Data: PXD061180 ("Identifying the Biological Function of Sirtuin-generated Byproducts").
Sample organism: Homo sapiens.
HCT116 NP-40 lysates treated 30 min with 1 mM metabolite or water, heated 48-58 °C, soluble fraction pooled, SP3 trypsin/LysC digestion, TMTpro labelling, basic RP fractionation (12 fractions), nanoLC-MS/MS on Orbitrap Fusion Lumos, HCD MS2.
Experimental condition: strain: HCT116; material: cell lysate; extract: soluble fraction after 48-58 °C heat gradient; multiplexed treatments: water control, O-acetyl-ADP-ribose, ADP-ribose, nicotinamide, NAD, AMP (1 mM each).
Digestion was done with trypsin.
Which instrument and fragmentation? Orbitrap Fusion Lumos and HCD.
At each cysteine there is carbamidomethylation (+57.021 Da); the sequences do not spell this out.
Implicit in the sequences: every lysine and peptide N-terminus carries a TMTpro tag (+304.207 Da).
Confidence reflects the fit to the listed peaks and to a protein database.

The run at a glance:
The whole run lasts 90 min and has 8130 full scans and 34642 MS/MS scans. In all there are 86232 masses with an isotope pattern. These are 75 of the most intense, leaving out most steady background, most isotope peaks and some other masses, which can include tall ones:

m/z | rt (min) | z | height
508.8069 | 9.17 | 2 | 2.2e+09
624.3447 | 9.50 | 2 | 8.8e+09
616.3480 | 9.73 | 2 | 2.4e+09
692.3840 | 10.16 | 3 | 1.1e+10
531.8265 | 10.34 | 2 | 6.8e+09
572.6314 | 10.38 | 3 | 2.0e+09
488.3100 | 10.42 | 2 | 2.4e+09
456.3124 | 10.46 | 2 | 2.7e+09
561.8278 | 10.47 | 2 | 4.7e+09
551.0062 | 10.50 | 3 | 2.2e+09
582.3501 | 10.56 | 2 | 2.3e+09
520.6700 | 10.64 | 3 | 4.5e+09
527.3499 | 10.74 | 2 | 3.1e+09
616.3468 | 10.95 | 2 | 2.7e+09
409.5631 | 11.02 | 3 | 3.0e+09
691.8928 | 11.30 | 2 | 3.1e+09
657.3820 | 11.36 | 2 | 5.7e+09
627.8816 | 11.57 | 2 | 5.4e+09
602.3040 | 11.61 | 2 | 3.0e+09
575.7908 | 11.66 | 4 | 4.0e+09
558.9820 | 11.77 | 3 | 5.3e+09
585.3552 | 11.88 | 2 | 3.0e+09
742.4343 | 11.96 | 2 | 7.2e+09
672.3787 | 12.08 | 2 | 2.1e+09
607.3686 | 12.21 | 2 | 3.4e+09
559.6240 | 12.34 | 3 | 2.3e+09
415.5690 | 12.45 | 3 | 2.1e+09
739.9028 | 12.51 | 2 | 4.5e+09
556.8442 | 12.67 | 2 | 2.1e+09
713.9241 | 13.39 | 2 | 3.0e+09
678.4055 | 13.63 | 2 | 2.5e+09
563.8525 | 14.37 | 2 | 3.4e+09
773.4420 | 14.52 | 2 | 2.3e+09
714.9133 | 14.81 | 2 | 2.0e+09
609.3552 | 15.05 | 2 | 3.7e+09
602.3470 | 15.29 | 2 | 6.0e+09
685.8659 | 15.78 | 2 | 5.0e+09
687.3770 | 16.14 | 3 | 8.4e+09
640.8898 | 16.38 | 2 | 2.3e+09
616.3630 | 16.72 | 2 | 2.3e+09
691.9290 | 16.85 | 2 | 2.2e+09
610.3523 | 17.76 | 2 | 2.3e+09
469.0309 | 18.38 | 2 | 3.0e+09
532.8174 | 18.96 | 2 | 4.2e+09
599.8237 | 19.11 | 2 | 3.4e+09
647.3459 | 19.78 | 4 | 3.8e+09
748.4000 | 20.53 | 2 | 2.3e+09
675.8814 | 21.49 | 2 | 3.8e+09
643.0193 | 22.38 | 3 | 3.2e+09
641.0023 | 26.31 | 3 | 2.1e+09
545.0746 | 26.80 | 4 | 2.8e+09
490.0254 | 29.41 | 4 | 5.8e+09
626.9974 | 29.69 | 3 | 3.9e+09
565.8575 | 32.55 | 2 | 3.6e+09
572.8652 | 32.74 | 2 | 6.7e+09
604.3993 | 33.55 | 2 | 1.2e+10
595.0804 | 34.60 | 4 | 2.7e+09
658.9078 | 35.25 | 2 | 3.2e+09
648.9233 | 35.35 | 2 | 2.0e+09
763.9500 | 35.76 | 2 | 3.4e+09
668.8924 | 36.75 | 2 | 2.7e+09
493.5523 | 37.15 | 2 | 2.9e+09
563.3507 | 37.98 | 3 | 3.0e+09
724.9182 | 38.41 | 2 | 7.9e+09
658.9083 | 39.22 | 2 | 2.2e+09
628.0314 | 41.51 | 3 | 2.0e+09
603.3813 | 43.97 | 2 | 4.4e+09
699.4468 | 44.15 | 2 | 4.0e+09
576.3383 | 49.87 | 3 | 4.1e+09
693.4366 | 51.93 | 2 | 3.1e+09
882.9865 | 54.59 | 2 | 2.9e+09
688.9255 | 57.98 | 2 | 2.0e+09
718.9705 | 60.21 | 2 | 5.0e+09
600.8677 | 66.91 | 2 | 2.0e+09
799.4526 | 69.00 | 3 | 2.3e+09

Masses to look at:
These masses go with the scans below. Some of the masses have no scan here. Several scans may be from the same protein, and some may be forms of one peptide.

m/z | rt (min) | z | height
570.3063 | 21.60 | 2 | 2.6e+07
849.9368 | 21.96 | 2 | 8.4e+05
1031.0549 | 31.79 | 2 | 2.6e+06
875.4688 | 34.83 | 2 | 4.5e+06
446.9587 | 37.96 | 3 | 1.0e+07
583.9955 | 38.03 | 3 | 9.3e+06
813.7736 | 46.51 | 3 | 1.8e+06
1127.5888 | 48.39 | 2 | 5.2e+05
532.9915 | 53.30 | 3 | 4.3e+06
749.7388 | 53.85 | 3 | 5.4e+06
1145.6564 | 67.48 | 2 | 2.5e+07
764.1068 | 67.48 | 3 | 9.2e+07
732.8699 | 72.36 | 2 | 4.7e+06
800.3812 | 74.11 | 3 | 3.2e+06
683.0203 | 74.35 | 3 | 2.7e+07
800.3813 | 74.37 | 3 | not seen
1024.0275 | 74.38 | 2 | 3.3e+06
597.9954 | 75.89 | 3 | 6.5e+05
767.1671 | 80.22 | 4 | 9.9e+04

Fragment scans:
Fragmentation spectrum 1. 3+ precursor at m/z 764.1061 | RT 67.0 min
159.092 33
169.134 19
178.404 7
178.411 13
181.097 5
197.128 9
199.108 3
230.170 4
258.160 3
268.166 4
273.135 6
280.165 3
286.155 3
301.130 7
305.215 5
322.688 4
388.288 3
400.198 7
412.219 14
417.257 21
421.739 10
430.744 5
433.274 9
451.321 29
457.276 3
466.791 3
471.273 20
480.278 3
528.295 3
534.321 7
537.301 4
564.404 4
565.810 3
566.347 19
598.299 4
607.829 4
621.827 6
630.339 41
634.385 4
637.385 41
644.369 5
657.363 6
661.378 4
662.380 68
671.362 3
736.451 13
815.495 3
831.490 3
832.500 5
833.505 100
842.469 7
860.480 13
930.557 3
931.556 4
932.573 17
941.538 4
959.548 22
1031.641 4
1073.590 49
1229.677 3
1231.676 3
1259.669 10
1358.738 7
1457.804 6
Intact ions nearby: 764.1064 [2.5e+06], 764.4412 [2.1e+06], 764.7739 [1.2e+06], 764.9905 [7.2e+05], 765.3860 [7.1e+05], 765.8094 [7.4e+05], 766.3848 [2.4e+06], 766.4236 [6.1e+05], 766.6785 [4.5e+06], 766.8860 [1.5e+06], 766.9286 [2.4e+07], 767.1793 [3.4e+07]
Peak assignments:
ion	m/z
imm(W)	159.092
VP-CO internal	169.134
PT-H2O internal	181.097
VP internal	197.128
PT internal	199.108
WV-CO internal	258.160
PVA internal	268.166
NW-CO internal	273.135
WV internal	286.155
NW internal	301.130
cleaved tag	305.215
VNW internal	400.198
PTVN internal	412.219
y5^2	417.257
b1	433.274
y1	451.321
y6^2	466.791
b2	534.321
y2	566.347
PTVNW internal	598.299
a3	634.385
y3	637.385
b3-H2O	644.369
b3	662.380
y4	736.451
y5-H2O	815.495
y5	833.505
b5-H2O	842.469
b5	860.480
a6	931.556
y6	932.573
b6-H2O	941.538
b6	959.548
y7	1031.641
b7	1073.590
a8	1231.676
b8	1259.669
b9	1358.738
b10	1457.804
Match: QTQPTVNWVVPVADK
Match confidence: near certain, 99%
From: Epidermal growth factor receptor substrate 15-like 1 (EPS15L1, Q9UBC2)

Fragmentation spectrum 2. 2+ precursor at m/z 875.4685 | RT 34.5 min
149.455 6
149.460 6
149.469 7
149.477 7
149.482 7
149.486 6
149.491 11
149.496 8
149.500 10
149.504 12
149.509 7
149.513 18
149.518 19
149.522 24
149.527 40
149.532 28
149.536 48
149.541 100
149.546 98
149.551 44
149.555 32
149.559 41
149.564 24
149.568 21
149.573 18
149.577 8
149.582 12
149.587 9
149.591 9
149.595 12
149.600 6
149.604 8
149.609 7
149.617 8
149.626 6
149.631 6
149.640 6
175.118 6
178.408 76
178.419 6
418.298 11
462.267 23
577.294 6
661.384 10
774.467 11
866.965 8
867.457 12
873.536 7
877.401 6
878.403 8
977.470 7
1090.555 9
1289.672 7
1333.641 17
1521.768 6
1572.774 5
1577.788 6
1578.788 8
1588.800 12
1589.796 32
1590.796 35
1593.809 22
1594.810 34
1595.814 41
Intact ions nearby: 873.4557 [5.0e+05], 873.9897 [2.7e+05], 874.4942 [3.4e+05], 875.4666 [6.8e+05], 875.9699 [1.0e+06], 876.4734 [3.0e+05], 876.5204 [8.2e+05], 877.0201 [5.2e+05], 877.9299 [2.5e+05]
Peak assignments:
ion	m/z
y1	175.118
b1	418.298
y4	462.267
y5	577.294
b3	661.384
b4	774.467
b5	873.536
y8	877.401
Match: LNEIVGNEDTVSR
Match confidence: very likely, 90%
From: Replication factor C subunit 2 (RFC2, P35250)

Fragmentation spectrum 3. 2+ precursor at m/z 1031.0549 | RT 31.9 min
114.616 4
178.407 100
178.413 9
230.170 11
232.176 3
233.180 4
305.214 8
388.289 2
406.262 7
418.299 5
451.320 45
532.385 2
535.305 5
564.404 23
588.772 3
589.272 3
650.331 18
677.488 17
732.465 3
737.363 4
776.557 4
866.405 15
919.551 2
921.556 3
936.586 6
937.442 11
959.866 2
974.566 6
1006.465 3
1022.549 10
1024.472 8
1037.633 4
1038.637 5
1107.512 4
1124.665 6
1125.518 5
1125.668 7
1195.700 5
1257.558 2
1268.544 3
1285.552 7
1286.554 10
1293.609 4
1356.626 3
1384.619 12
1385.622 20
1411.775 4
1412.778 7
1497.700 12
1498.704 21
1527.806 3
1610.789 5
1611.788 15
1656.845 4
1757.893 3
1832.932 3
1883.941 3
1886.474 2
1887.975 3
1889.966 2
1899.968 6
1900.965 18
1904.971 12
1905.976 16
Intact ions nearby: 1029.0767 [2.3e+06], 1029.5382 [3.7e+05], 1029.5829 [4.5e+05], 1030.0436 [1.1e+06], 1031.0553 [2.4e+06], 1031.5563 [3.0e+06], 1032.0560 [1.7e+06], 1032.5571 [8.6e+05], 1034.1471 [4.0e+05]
Peak assignments:
ion	m/z
cleaved tag	305.214
b1	406.262
y1	451.320
b2	535.305
y2	564.404
b3	650.331
y3	677.488
b4	737.363
y4	776.557
b5	866.405
y5-NH3	919.551
y5	936.586
b6	937.442
b7-H2O	1006.465
parent-NH3^2	1022.549
b7	1024.472
y6	1037.633
y6+i	1038.637
b8-H2O	1107.512
y7	1124.665
b8	1125.518
y7+i	1125.668
y8	1195.700
a9	1257.558
b9	1285.552
b9+i	1286.554
a10	1356.626
b10	1384.619
y10	1411.775
b11	1497.700
b11+i	1498.704
b12	1610.789
Match: TEDSEASTCVIIK
Match confidence: near certain, 99%
From: Prolyl endopeptidase-like (PREPL, Q4J6C6)

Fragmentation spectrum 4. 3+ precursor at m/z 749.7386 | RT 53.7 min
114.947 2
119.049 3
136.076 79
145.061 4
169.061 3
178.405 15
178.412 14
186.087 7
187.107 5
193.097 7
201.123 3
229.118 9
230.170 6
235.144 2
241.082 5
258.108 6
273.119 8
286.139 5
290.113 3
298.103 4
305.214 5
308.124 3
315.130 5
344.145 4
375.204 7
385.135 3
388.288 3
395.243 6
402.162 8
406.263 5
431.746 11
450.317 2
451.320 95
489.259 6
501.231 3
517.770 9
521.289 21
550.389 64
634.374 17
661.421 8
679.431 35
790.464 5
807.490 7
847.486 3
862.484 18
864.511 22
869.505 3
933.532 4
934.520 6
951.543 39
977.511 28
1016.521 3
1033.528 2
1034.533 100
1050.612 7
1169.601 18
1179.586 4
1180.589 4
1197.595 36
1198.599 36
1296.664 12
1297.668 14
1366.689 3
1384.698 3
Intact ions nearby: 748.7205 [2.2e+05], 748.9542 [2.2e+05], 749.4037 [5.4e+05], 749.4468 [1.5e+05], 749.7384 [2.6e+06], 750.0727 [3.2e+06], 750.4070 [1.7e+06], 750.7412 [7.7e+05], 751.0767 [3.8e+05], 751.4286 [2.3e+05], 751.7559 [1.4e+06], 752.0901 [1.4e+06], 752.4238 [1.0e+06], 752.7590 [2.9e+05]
Peak assignments:
ion	m/z
imm(Y)	136.076
SG internal	145.061
GQ internal	186.087
VS internal	187.107
DL-CO internal	201.123
DL internal	229.118
QE internal	258.108
SGQ internal	273.119
LDG internal	286.139
cleaved tag	305.214
GQE internal	315.130
DLD internal	344.145
y4-H2O^2	395.243
SGQE internal	402.162
b1	406.263
y1	451.320
b2	521.289
y2	550.389
b3	634.374
y3-H2O	661.421
y3	679.431
y4-NH3	790.464
y4	807.490
y5-NH3	847.486
b5	862.484
y5	864.511
y6-H2O	933.532
y6-NH3	934.520
y6	951.543
b6	977.511
b7-H2O	1016.521
b7	1034.533
y7	1050.612
a8	1169.601
b8-H2O	1179.586
b8-H2O+i	1180.589
b8	1197.595
b8+i	1198.599
b9	1296.664
b9+i	1297.668
Match: TDLDLDGYVSGQEVK
Match confidence: near certain, 99%
From: Epidermal growth factor receptor substrate 15-like 1 (EPS15L1, Q9UBC2)

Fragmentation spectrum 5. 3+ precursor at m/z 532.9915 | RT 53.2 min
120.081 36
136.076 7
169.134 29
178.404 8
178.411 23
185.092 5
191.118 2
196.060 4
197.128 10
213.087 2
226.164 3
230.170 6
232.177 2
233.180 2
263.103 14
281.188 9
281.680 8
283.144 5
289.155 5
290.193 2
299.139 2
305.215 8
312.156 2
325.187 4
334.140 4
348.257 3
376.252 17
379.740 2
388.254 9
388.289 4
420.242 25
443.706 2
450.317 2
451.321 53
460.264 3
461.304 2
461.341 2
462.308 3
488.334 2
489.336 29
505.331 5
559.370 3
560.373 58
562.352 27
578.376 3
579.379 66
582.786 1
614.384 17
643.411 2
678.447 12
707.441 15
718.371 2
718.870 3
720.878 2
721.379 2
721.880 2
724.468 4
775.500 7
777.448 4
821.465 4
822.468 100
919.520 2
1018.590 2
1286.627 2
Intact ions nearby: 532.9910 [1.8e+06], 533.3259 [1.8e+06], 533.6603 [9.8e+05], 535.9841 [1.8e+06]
Peak assignments:
ion	m/z
imm(F)	120.081
PV-CO internal	169.134
DP-CO internal	185.092
PV internal	197.128
DP internal	213.087
y1^2	226.164
FD internal	263.103
y2-NH3^2	281.680
y2^2	290.193
cleaved tag	305.215
DPV internal	312.156
PVQ internal	325.187
AFD internal	334.140
a1	348.257
b1	376.252
y4-NH3^2	379.740
y4^2	388.254
y1	451.321
a2	461.341
b2	489.336
b3	560.373
y2-NH3	562.352
y2	579.379
y3	678.447
b4	707.441
y4	775.500
b5	822.468
b6	919.520
b7	1018.590
Match: ALAFDPVQK
Match confidence: near certain, 99%
From: Syntaxin-binding protein 5-like (STXBP5L, Q9Y2K9) (or a close relative)

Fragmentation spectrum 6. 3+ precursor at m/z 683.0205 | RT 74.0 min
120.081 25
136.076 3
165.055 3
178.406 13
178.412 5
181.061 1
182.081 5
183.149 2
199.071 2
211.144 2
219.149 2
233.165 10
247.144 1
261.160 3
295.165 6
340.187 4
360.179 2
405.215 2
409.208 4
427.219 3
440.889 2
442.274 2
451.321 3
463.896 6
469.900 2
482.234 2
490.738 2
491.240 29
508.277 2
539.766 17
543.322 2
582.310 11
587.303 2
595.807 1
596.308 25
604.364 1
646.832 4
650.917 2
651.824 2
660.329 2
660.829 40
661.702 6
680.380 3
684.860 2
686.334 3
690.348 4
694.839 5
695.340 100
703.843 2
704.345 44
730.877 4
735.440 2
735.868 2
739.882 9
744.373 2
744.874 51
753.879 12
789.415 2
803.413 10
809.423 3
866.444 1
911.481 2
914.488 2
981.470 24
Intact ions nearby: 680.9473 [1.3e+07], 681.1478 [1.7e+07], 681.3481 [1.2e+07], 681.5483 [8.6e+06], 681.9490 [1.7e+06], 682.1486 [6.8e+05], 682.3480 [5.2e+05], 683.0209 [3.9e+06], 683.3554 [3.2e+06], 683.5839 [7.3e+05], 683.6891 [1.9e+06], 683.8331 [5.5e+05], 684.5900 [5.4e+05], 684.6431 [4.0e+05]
Peak assignments:
ion	m/z
imm(F)	120.081
imm(Y)	136.076
y1	182.081
PL-CO internal	183.149
PL internal	211.144
VF-CO internal	219.149
FI-CO internal	233.165
VF internal	247.144
FI internal	261.160
y2	295.165
PLE internal	340.187
b4^2	405.215
PLES internal	427.219
b1	442.274
b6-H2O^2	482.234
b6^2	491.240
b7^2	539.766
b2	543.322
b8-H2O^2	587.303
b8^2	596.308
b9-H2O^2	651.824
b9^2	660.829
b3	680.380
b10-H2O^2	695.340
b10^2	704.345
b11-H2O^2	744.874
b11^2	753.879
b12^2	803.413
b4	809.423
b5	866.444
b6	981.470
Match: HTHEGDPLESVVFIY
Match confidence: near certain, 99%
From: Twinfilin-2 (TWF2, Q6IBS0)

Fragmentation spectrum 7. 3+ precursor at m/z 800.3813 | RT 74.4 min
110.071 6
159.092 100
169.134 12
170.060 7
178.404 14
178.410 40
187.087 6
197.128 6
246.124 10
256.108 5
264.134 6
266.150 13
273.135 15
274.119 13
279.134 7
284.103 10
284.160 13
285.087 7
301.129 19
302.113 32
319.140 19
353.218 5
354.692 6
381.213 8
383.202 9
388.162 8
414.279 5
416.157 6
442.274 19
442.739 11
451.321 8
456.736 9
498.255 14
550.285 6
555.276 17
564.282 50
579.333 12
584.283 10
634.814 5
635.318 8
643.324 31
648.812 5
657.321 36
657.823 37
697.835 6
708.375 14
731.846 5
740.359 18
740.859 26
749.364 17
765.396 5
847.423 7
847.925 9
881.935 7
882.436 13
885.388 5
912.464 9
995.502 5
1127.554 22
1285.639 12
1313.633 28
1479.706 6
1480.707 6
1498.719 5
Peak assignments:
ion	m/z
imm(H)	110.071
imm(W)	159.092
PV-CO internal	169.134
PV internal	197.128
SW-CO internal	246.124
SW-H2O internal	256.108
SPV-H2O internal	266.150
SW internal	274.119
SPV internal	284.160
y2-H2O	301.129
y2-NH3	302.113
y2	319.140
b3^2	354.692
PSPV internal	381.213
b4^2	383.202
SWN internal	388.162
a1	414.279
y3-NH3	416.157
b1	442.274
b5^2	456.736
b6-H2O^2	498.255
b7-H2O^2	555.276
b7^2	564.282
b2	579.333
PVSWN internal	584.283
b8-NH3^2	648.812
b8^2	657.321
b8^2+i	657.823
b3	708.375
b10-H2O^2	740.359
b10-H2O^2+i	740.859
b10^2	749.364
b4	765.396
b12^2	847.423
b12^2+i	847.925
b13-H2O^2	881.935
b13-H2O^2+i	882.436
y7-NH3	885.388
b5	912.464
b6-H2O	995.502
b7	1127.554
a8	1285.639
b8	1313.633
b10-H2O	1479.706
b10-H2O+i	1480.707
Match: HHEGFTNWPSPVSWNWN
Match confidence: near certain, 99%
From: Tissue alpha-L-fucosidase (FUCA1, P04066)

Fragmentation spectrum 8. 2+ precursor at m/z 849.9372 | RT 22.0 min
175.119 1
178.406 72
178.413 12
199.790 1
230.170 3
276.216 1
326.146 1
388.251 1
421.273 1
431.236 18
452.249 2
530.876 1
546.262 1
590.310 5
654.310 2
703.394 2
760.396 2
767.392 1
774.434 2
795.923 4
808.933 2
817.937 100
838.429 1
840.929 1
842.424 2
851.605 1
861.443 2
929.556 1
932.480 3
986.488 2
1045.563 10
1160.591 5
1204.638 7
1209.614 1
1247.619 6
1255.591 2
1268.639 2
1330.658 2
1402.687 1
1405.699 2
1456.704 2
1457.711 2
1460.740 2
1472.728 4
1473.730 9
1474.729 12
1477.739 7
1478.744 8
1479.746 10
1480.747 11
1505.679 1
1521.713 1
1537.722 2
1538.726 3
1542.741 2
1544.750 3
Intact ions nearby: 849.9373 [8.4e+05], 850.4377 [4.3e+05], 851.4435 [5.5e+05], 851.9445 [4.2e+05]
Peak assignments:
ion	m/z
y1	175.119
y4	431.236
b1	452.249
y5	546.262
b3-CH4SO	590.310
b3	654.310
b4-CH4SO	703.394
y7	760.396
b4	767.392
b5-CH4SO	774.434
parent-CH4SO^2	817.937
b5	838.429
parent-H2O^2	840.929
y8	861.443
y9	932.480
y10	1045.563
y11	1160.591
b9-CH4SO	1204.638
y12	1247.619
b9	1268.639
Match: M[+15.9949]SDLATTLDAQGR
Match confidence: near certain, 99%
From: Tetratricopeptide repeat protein 19, mitochondrial (TTC19, Q6DKK2)

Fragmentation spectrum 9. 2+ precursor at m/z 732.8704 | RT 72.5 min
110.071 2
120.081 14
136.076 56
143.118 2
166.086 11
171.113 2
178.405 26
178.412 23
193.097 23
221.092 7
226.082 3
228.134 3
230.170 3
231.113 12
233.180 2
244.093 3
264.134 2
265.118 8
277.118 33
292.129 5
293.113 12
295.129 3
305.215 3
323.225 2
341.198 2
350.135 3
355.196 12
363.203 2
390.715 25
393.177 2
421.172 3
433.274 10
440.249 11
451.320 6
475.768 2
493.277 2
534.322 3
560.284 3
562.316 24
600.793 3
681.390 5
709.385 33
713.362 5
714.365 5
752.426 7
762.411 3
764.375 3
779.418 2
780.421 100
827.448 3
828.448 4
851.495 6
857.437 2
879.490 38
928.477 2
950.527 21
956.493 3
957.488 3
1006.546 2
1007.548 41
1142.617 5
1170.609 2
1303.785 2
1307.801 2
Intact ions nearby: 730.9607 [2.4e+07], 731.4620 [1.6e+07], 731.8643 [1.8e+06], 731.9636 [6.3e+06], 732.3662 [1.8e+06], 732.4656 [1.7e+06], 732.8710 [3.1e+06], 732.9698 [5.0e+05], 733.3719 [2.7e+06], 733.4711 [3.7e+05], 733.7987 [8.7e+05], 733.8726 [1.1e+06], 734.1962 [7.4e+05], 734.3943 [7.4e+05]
Peak assignments:
ion	m/z
imm(F)	120.081
imm(Y)	136.076
AV-CO internal	143.118
y1	166.086
AV internal	171.113
GY-CO internal	193.097
GY internal	221.092
VAG internal	228.134
YE-CO internal	265.118
y2-H2O	277.118
AGY internal	292.129
YE internal	293.113
y2	295.129
cleaved tag	305.215
GYE internal	350.135
AGYE internal	421.172
b1	433.274
a2	534.322
b2	562.316
a3	681.390
b3	709.385
a4	752.426
b4-H2O	762.411
b4	780.421
a5	851.495
b5	879.490
b6	950.527
b7	1007.548
a8	1142.617
b8	1170.609
Match: QEFAVAGYEF
Match confidence: near certain, 99%
From: Tetratricopeptide repeat protein 19, mitochondrial (TTC19, Q6DKK2)

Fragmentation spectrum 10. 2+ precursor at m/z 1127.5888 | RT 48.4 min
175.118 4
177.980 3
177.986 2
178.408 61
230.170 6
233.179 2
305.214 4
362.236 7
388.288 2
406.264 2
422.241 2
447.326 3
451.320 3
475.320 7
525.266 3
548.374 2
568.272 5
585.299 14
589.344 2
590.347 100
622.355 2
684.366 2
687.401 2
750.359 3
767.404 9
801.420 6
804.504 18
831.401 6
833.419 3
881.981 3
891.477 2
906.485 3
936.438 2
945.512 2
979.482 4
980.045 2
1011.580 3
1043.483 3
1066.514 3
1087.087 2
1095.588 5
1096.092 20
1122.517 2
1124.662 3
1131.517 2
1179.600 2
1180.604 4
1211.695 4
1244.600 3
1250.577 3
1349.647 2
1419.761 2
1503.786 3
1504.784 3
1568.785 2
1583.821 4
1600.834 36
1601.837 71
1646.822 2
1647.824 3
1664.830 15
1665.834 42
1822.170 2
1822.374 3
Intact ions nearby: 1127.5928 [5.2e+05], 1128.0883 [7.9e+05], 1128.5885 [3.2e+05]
Peak assignments:
ion	m/z
y1	175.118
cleaved tag	305.214
b1	362.236
PPQV internal	422.241
a2	447.326
b2	475.320
y5-NH3	568.272
y5	585.299
b3	590.347
PPQVLS internal	622.355
y6	684.366
b4	687.401
y7-CH4SO	767.404
y7	831.401
y9-CH4SO	979.482
b7	1011.580
y9	1043.483
y10-CH4SO	1066.514
parent-CH4SO^2	1095.588
b8	1124.662
y11-CH4SO	1179.600
b9	1211.695
y14-CH4SO	1503.786
y14-CH4SO+i	1504.784
y15-CH4SO	1600.834
y15-H2O	1646.822
y15-H2O+i	1647.824
y15	1664.830
Match: GIDPPQVLSPDM[+15.9949]VPPSER
Match confidence: near certain, 99%
From: Epidermal growth factor receptor substrate 15-like 1 (EPS15L1, Q9UBC2)

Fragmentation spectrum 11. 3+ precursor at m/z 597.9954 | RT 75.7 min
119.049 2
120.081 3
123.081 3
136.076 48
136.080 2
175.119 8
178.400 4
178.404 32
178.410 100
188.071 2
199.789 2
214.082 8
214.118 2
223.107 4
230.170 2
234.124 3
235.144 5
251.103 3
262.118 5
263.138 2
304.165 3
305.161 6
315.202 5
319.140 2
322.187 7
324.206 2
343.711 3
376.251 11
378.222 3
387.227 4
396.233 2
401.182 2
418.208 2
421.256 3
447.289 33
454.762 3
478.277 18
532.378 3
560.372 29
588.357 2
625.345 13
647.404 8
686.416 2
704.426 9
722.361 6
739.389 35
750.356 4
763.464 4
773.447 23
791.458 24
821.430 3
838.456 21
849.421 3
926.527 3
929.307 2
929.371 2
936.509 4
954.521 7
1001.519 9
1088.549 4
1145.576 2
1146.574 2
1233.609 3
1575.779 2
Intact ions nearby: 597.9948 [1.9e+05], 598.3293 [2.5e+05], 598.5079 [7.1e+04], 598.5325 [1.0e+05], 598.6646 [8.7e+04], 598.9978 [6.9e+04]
Peak assignments:
ion	m/z
imm(F)	120.081
imm(Y)	136.076
y1	175.119
VN internal	214.118
SY-CO internal	223.107
NF-CO internal	234.124
YV-CO internal	235.144
SY internal	251.103
NF internal	262.118
YV internal	263.138
FGV internal	304.165
y2-NH3	305.161
NFG internal	319.140
y2	322.187
b1	376.251
VNFG internal	418.208
y3	421.256
b2	447.289
y4	478.277
a3	532.378
b3	560.372
y5	625.345
b4	647.404
b5-H2O	686.416
b5	704.426
y6-NH3	722.361
y6	739.389
a6	763.464
b6-H2O	773.447
b6	791.458
y7-NH3	821.430
y7	838.456
a7	926.527
b7-H2O	936.509
b7	954.521
y8	1001.519
y9	1088.549
y10	1145.576
y10+i	1146.574
Match: AALSGSYVNFGVFR
Match confidence: near certain, 99%
From: Exportin-7 (XPO7, Q9UIA9)

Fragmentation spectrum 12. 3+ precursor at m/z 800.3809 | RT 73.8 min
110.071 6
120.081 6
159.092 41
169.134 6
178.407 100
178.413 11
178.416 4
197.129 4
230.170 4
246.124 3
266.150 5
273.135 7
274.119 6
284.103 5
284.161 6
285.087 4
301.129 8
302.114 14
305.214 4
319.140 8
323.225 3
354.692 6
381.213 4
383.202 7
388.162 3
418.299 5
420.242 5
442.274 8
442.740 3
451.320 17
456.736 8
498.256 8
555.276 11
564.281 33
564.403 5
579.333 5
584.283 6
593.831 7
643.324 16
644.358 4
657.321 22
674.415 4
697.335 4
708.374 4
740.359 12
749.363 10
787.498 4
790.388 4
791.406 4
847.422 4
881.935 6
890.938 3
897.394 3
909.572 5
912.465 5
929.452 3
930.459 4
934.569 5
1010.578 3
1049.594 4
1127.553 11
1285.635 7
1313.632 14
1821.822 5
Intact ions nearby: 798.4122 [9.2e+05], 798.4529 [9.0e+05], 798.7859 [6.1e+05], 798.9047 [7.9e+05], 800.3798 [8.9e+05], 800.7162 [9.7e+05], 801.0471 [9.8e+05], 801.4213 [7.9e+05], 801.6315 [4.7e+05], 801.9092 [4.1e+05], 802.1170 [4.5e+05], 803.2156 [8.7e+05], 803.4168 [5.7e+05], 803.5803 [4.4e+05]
The same precursor as scan 7. The peaks in common include that scan's b5^2, b7, b7^2, b8, b8^2, b10^2, b12^2 and y2.
Peak assignments:
ion	m/z
imm(H)	110.071
imm(F)	120.081
imm(W)	159.092
PV-CO internal	169.134
PV internal	197.129
SW-CO internal	246.124
SPV-H2O internal	266.150
SW internal	274.119
SPV internal	284.161
y2-H2O	301.129
y2-NH3	302.114
cleaved tag	305.214
y2	319.140
b3^2	354.692
PSPV internal	381.213
b4^2	383.202
SWN internal	388.162
b1	442.274
b5^2	456.736
b6-H2O^2	498.256
b7-H2O^2	555.276
b7^2	564.281
b2	579.333
PVSWN internal	584.283
b8^2	657.321
b9-NH3^2	697.335
b3	708.374
b10-H2O^2	740.359
b10^2	749.363
b12^2	847.422
b13-H2O^2	881.935
b13^2	890.938
b5	912.465
b7	1127.553
a8	1285.635
b8	1313.632
Match: HHEGFTNWPSPVSWNWN
Match confidence: near certain, 99%
From: Tissue alpha-L-fucosidase (FUCA1, P04066)

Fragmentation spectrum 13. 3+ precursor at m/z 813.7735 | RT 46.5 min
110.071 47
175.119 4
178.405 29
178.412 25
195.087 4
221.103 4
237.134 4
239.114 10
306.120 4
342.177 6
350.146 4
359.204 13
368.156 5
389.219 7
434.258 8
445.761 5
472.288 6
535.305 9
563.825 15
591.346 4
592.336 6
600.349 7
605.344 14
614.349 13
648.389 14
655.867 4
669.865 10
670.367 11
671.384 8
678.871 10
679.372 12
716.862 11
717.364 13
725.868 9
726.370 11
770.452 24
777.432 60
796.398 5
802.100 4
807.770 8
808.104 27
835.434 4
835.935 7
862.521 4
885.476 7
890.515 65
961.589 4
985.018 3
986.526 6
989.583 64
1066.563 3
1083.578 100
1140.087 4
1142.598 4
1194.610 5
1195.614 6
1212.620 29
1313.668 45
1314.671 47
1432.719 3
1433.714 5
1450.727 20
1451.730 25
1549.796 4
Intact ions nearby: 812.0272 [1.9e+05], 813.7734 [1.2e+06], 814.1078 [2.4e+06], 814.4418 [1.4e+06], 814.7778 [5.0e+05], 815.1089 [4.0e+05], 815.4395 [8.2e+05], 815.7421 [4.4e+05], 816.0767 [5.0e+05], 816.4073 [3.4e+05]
Peak assignments:
ion	m/z
imm(H)	110.071
y1	175.119
HT-H2O internal	221.103
VH internal	237.134
HT internal	239.114
y3-NH3	342.177
HTE-H2O internal	350.146
y3	359.204
HTE internal	368.156
b1	434.258
y4	472.288
b2	535.305
b7^2	563.825
y5	600.349
b8-H2O^2	605.344
b8^2	614.349
b3	648.389
b9-H2O^2	669.865
b9-H2O^2+i	670.367
y6	671.384
b9^2	678.871
b9^2+i	679.372
y13-H2O^2	716.862
y13-H2O^2+i	717.364
y13^2	725.868
y13^2+i	726.370
y7	770.452
b4	777.432
parent-H2O^3	807.770
parent-NH3^3	808.104
b12^2	835.434
b12^2+i	835.935
a5	862.521
y8	885.476
b5	890.515
a6	961.589
y9	986.526
b6	989.583
y10-NH3	1066.563
y10	1083.578
y11-H2O	1194.610
y11-H2O+i	1195.614
y11	1212.620
y12	1313.668
y12+i	1314.671
y13-H2O	1432.719
y13-NH3	1433.714
y13	1450.727
y13+i	1451.730
y14	1549.796
Match: ETIELVHTEPTDVAQLPSR
Match confidence: near certain, 99%
From: Twinfilin-2 (TWF2, Q6IBS0)

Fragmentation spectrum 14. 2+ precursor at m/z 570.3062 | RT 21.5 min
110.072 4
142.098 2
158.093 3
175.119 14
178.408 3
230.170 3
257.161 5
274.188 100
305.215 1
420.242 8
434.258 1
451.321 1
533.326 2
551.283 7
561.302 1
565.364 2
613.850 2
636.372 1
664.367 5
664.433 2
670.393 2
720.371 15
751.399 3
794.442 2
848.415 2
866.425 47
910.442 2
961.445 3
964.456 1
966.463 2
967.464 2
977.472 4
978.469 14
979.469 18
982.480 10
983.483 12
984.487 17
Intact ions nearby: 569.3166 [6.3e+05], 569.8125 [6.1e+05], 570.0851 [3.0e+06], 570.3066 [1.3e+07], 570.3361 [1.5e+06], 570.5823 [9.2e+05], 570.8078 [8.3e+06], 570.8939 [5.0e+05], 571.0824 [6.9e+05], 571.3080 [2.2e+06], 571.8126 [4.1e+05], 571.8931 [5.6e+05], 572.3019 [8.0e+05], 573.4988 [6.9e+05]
Peak assignments:
ion	m/z
y1-NH3	158.093
y1	175.119
y2-NH3	257.161
y2	274.188
cleaved tag	305.215
b1	420.242
b2	551.283
parent-H2O^2	561.302
a3	636.372
b3	664.367
y6	720.371
b4	751.399
b5-H2O	848.415
b5	866.425
Match: DMLSDVR
Match confidence: near certain, 99%
From: Epidermal growth factor receptor substrate 15-like 1 (EPS15L1, Q9UBC2)

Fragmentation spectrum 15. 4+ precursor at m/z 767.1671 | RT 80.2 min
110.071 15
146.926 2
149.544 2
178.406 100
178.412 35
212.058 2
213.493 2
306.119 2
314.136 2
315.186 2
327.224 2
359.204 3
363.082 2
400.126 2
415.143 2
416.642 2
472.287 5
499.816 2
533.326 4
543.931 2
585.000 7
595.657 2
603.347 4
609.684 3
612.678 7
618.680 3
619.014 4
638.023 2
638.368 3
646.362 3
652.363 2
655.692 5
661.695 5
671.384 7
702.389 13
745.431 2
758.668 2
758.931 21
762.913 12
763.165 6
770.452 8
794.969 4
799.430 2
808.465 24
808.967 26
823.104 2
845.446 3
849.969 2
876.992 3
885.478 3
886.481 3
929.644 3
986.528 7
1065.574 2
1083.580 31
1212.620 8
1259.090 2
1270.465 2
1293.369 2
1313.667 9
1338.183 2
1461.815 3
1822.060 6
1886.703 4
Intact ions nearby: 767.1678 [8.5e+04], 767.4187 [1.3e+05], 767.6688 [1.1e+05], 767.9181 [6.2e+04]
Against scan 13, the neutral mass is about 626.34 Da heavier. The peaks in common include scan 13's y4, y6, y7, y8, y9, y10, y11 and y12. Moved by the same mass, divided by the ion's charge: that scan's b7^2 to 876.992 (b12^2 here).
Peak assignments:
ion	m/z
imm(H)	110.071
PTD internal	314.136
y3	359.204
y4	472.287
b2	533.326
b12^3	585.000
b13^3	618.680
b13^3+i	619.014
b14^3	661.695
y6	671.384
b9^2	702.389
b10^2	758.931
parent-NH3^4	762.913
parent-NH3^4+i	763.165
y7	770.452
b11^2	808.465
b11^2+i	808.967
b12^2	876.992
y8	885.478
y9	986.528
y10-H2O	1065.574
y10	1083.580
y11	1212.620
y12	1313.667
Match: LDLERETIELVHTEPTDVAQLPSR
Match confidence: near certain, 99%
From: Twinfilin-2 (TWF2, Q6IBS0)

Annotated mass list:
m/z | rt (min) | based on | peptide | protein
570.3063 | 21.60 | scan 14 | DMLSDVR | EPS15L1
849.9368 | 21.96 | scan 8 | M[+15.9949]SDLATTLDAQGR | TTC19
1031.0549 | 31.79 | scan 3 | TEDSEASTCVIIK | PREPL
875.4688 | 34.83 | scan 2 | LNEIVGNEDTVSR | RFC2
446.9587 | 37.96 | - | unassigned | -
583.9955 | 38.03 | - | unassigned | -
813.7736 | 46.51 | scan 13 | ETIELVHTEPTDVAQLPSR | TWF2
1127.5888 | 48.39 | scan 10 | GIDPPQVLSPDM[+15.9949]VPPSER | EPS15L1
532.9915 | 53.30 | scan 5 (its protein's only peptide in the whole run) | ALAFDPVQK | STXBP5L (or a close relative) (rests on one peptide)
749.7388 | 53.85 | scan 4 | TDLDLDGYVSGQEVK | EPS15L1
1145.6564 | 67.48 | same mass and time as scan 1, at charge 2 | QTQPTVNWVVPVADK | EPS15L1
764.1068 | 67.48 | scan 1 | QTQPTVNWVVPVADK | EPS15L1
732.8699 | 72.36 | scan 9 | QEFAVAGYEF | TTC19
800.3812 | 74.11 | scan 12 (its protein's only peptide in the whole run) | HHEGFTNWPSPVSWNWN | FUCA1 (rests on one peptide)
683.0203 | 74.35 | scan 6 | HTHEGDPLESVVFIY | TWF2
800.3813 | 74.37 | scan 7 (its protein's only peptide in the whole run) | HHEGFTNWPSPVSWNWN | FUCA1 (rests on one peptide)
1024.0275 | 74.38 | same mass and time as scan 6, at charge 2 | HTHEGDPLESVVFIY | TWF2
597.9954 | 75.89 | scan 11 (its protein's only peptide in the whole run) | AALSGSYVNFGVFR | XPO7 (rests on one peptide)
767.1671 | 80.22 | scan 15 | LDLERETIELVHTEPTDVAQLPSR | TWF2

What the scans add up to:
- Scans 1, 4, 10 and 14: 4 peptides of Epidermal growth factor receptor substrate 15-like 1 (EPS15L1, Q9UBC2). These scans cover residues 262-276, 286-300, 347-364 and 461-467 of its 864 residues.
- Scans 6, 13 and 15: 3 peptides of Twinfilin-2 (TWF2, Q6IBS0). These scans cover residues 205-228 and 243-257 of its 349 residues.
- Scans 8 and 9: 2 peptides of Tetratricopeptide repeat protein 19, mitochondrial (TTC19, Q6DKK2). These scans cover residues 195-204 and 282-294 of its 380 residues.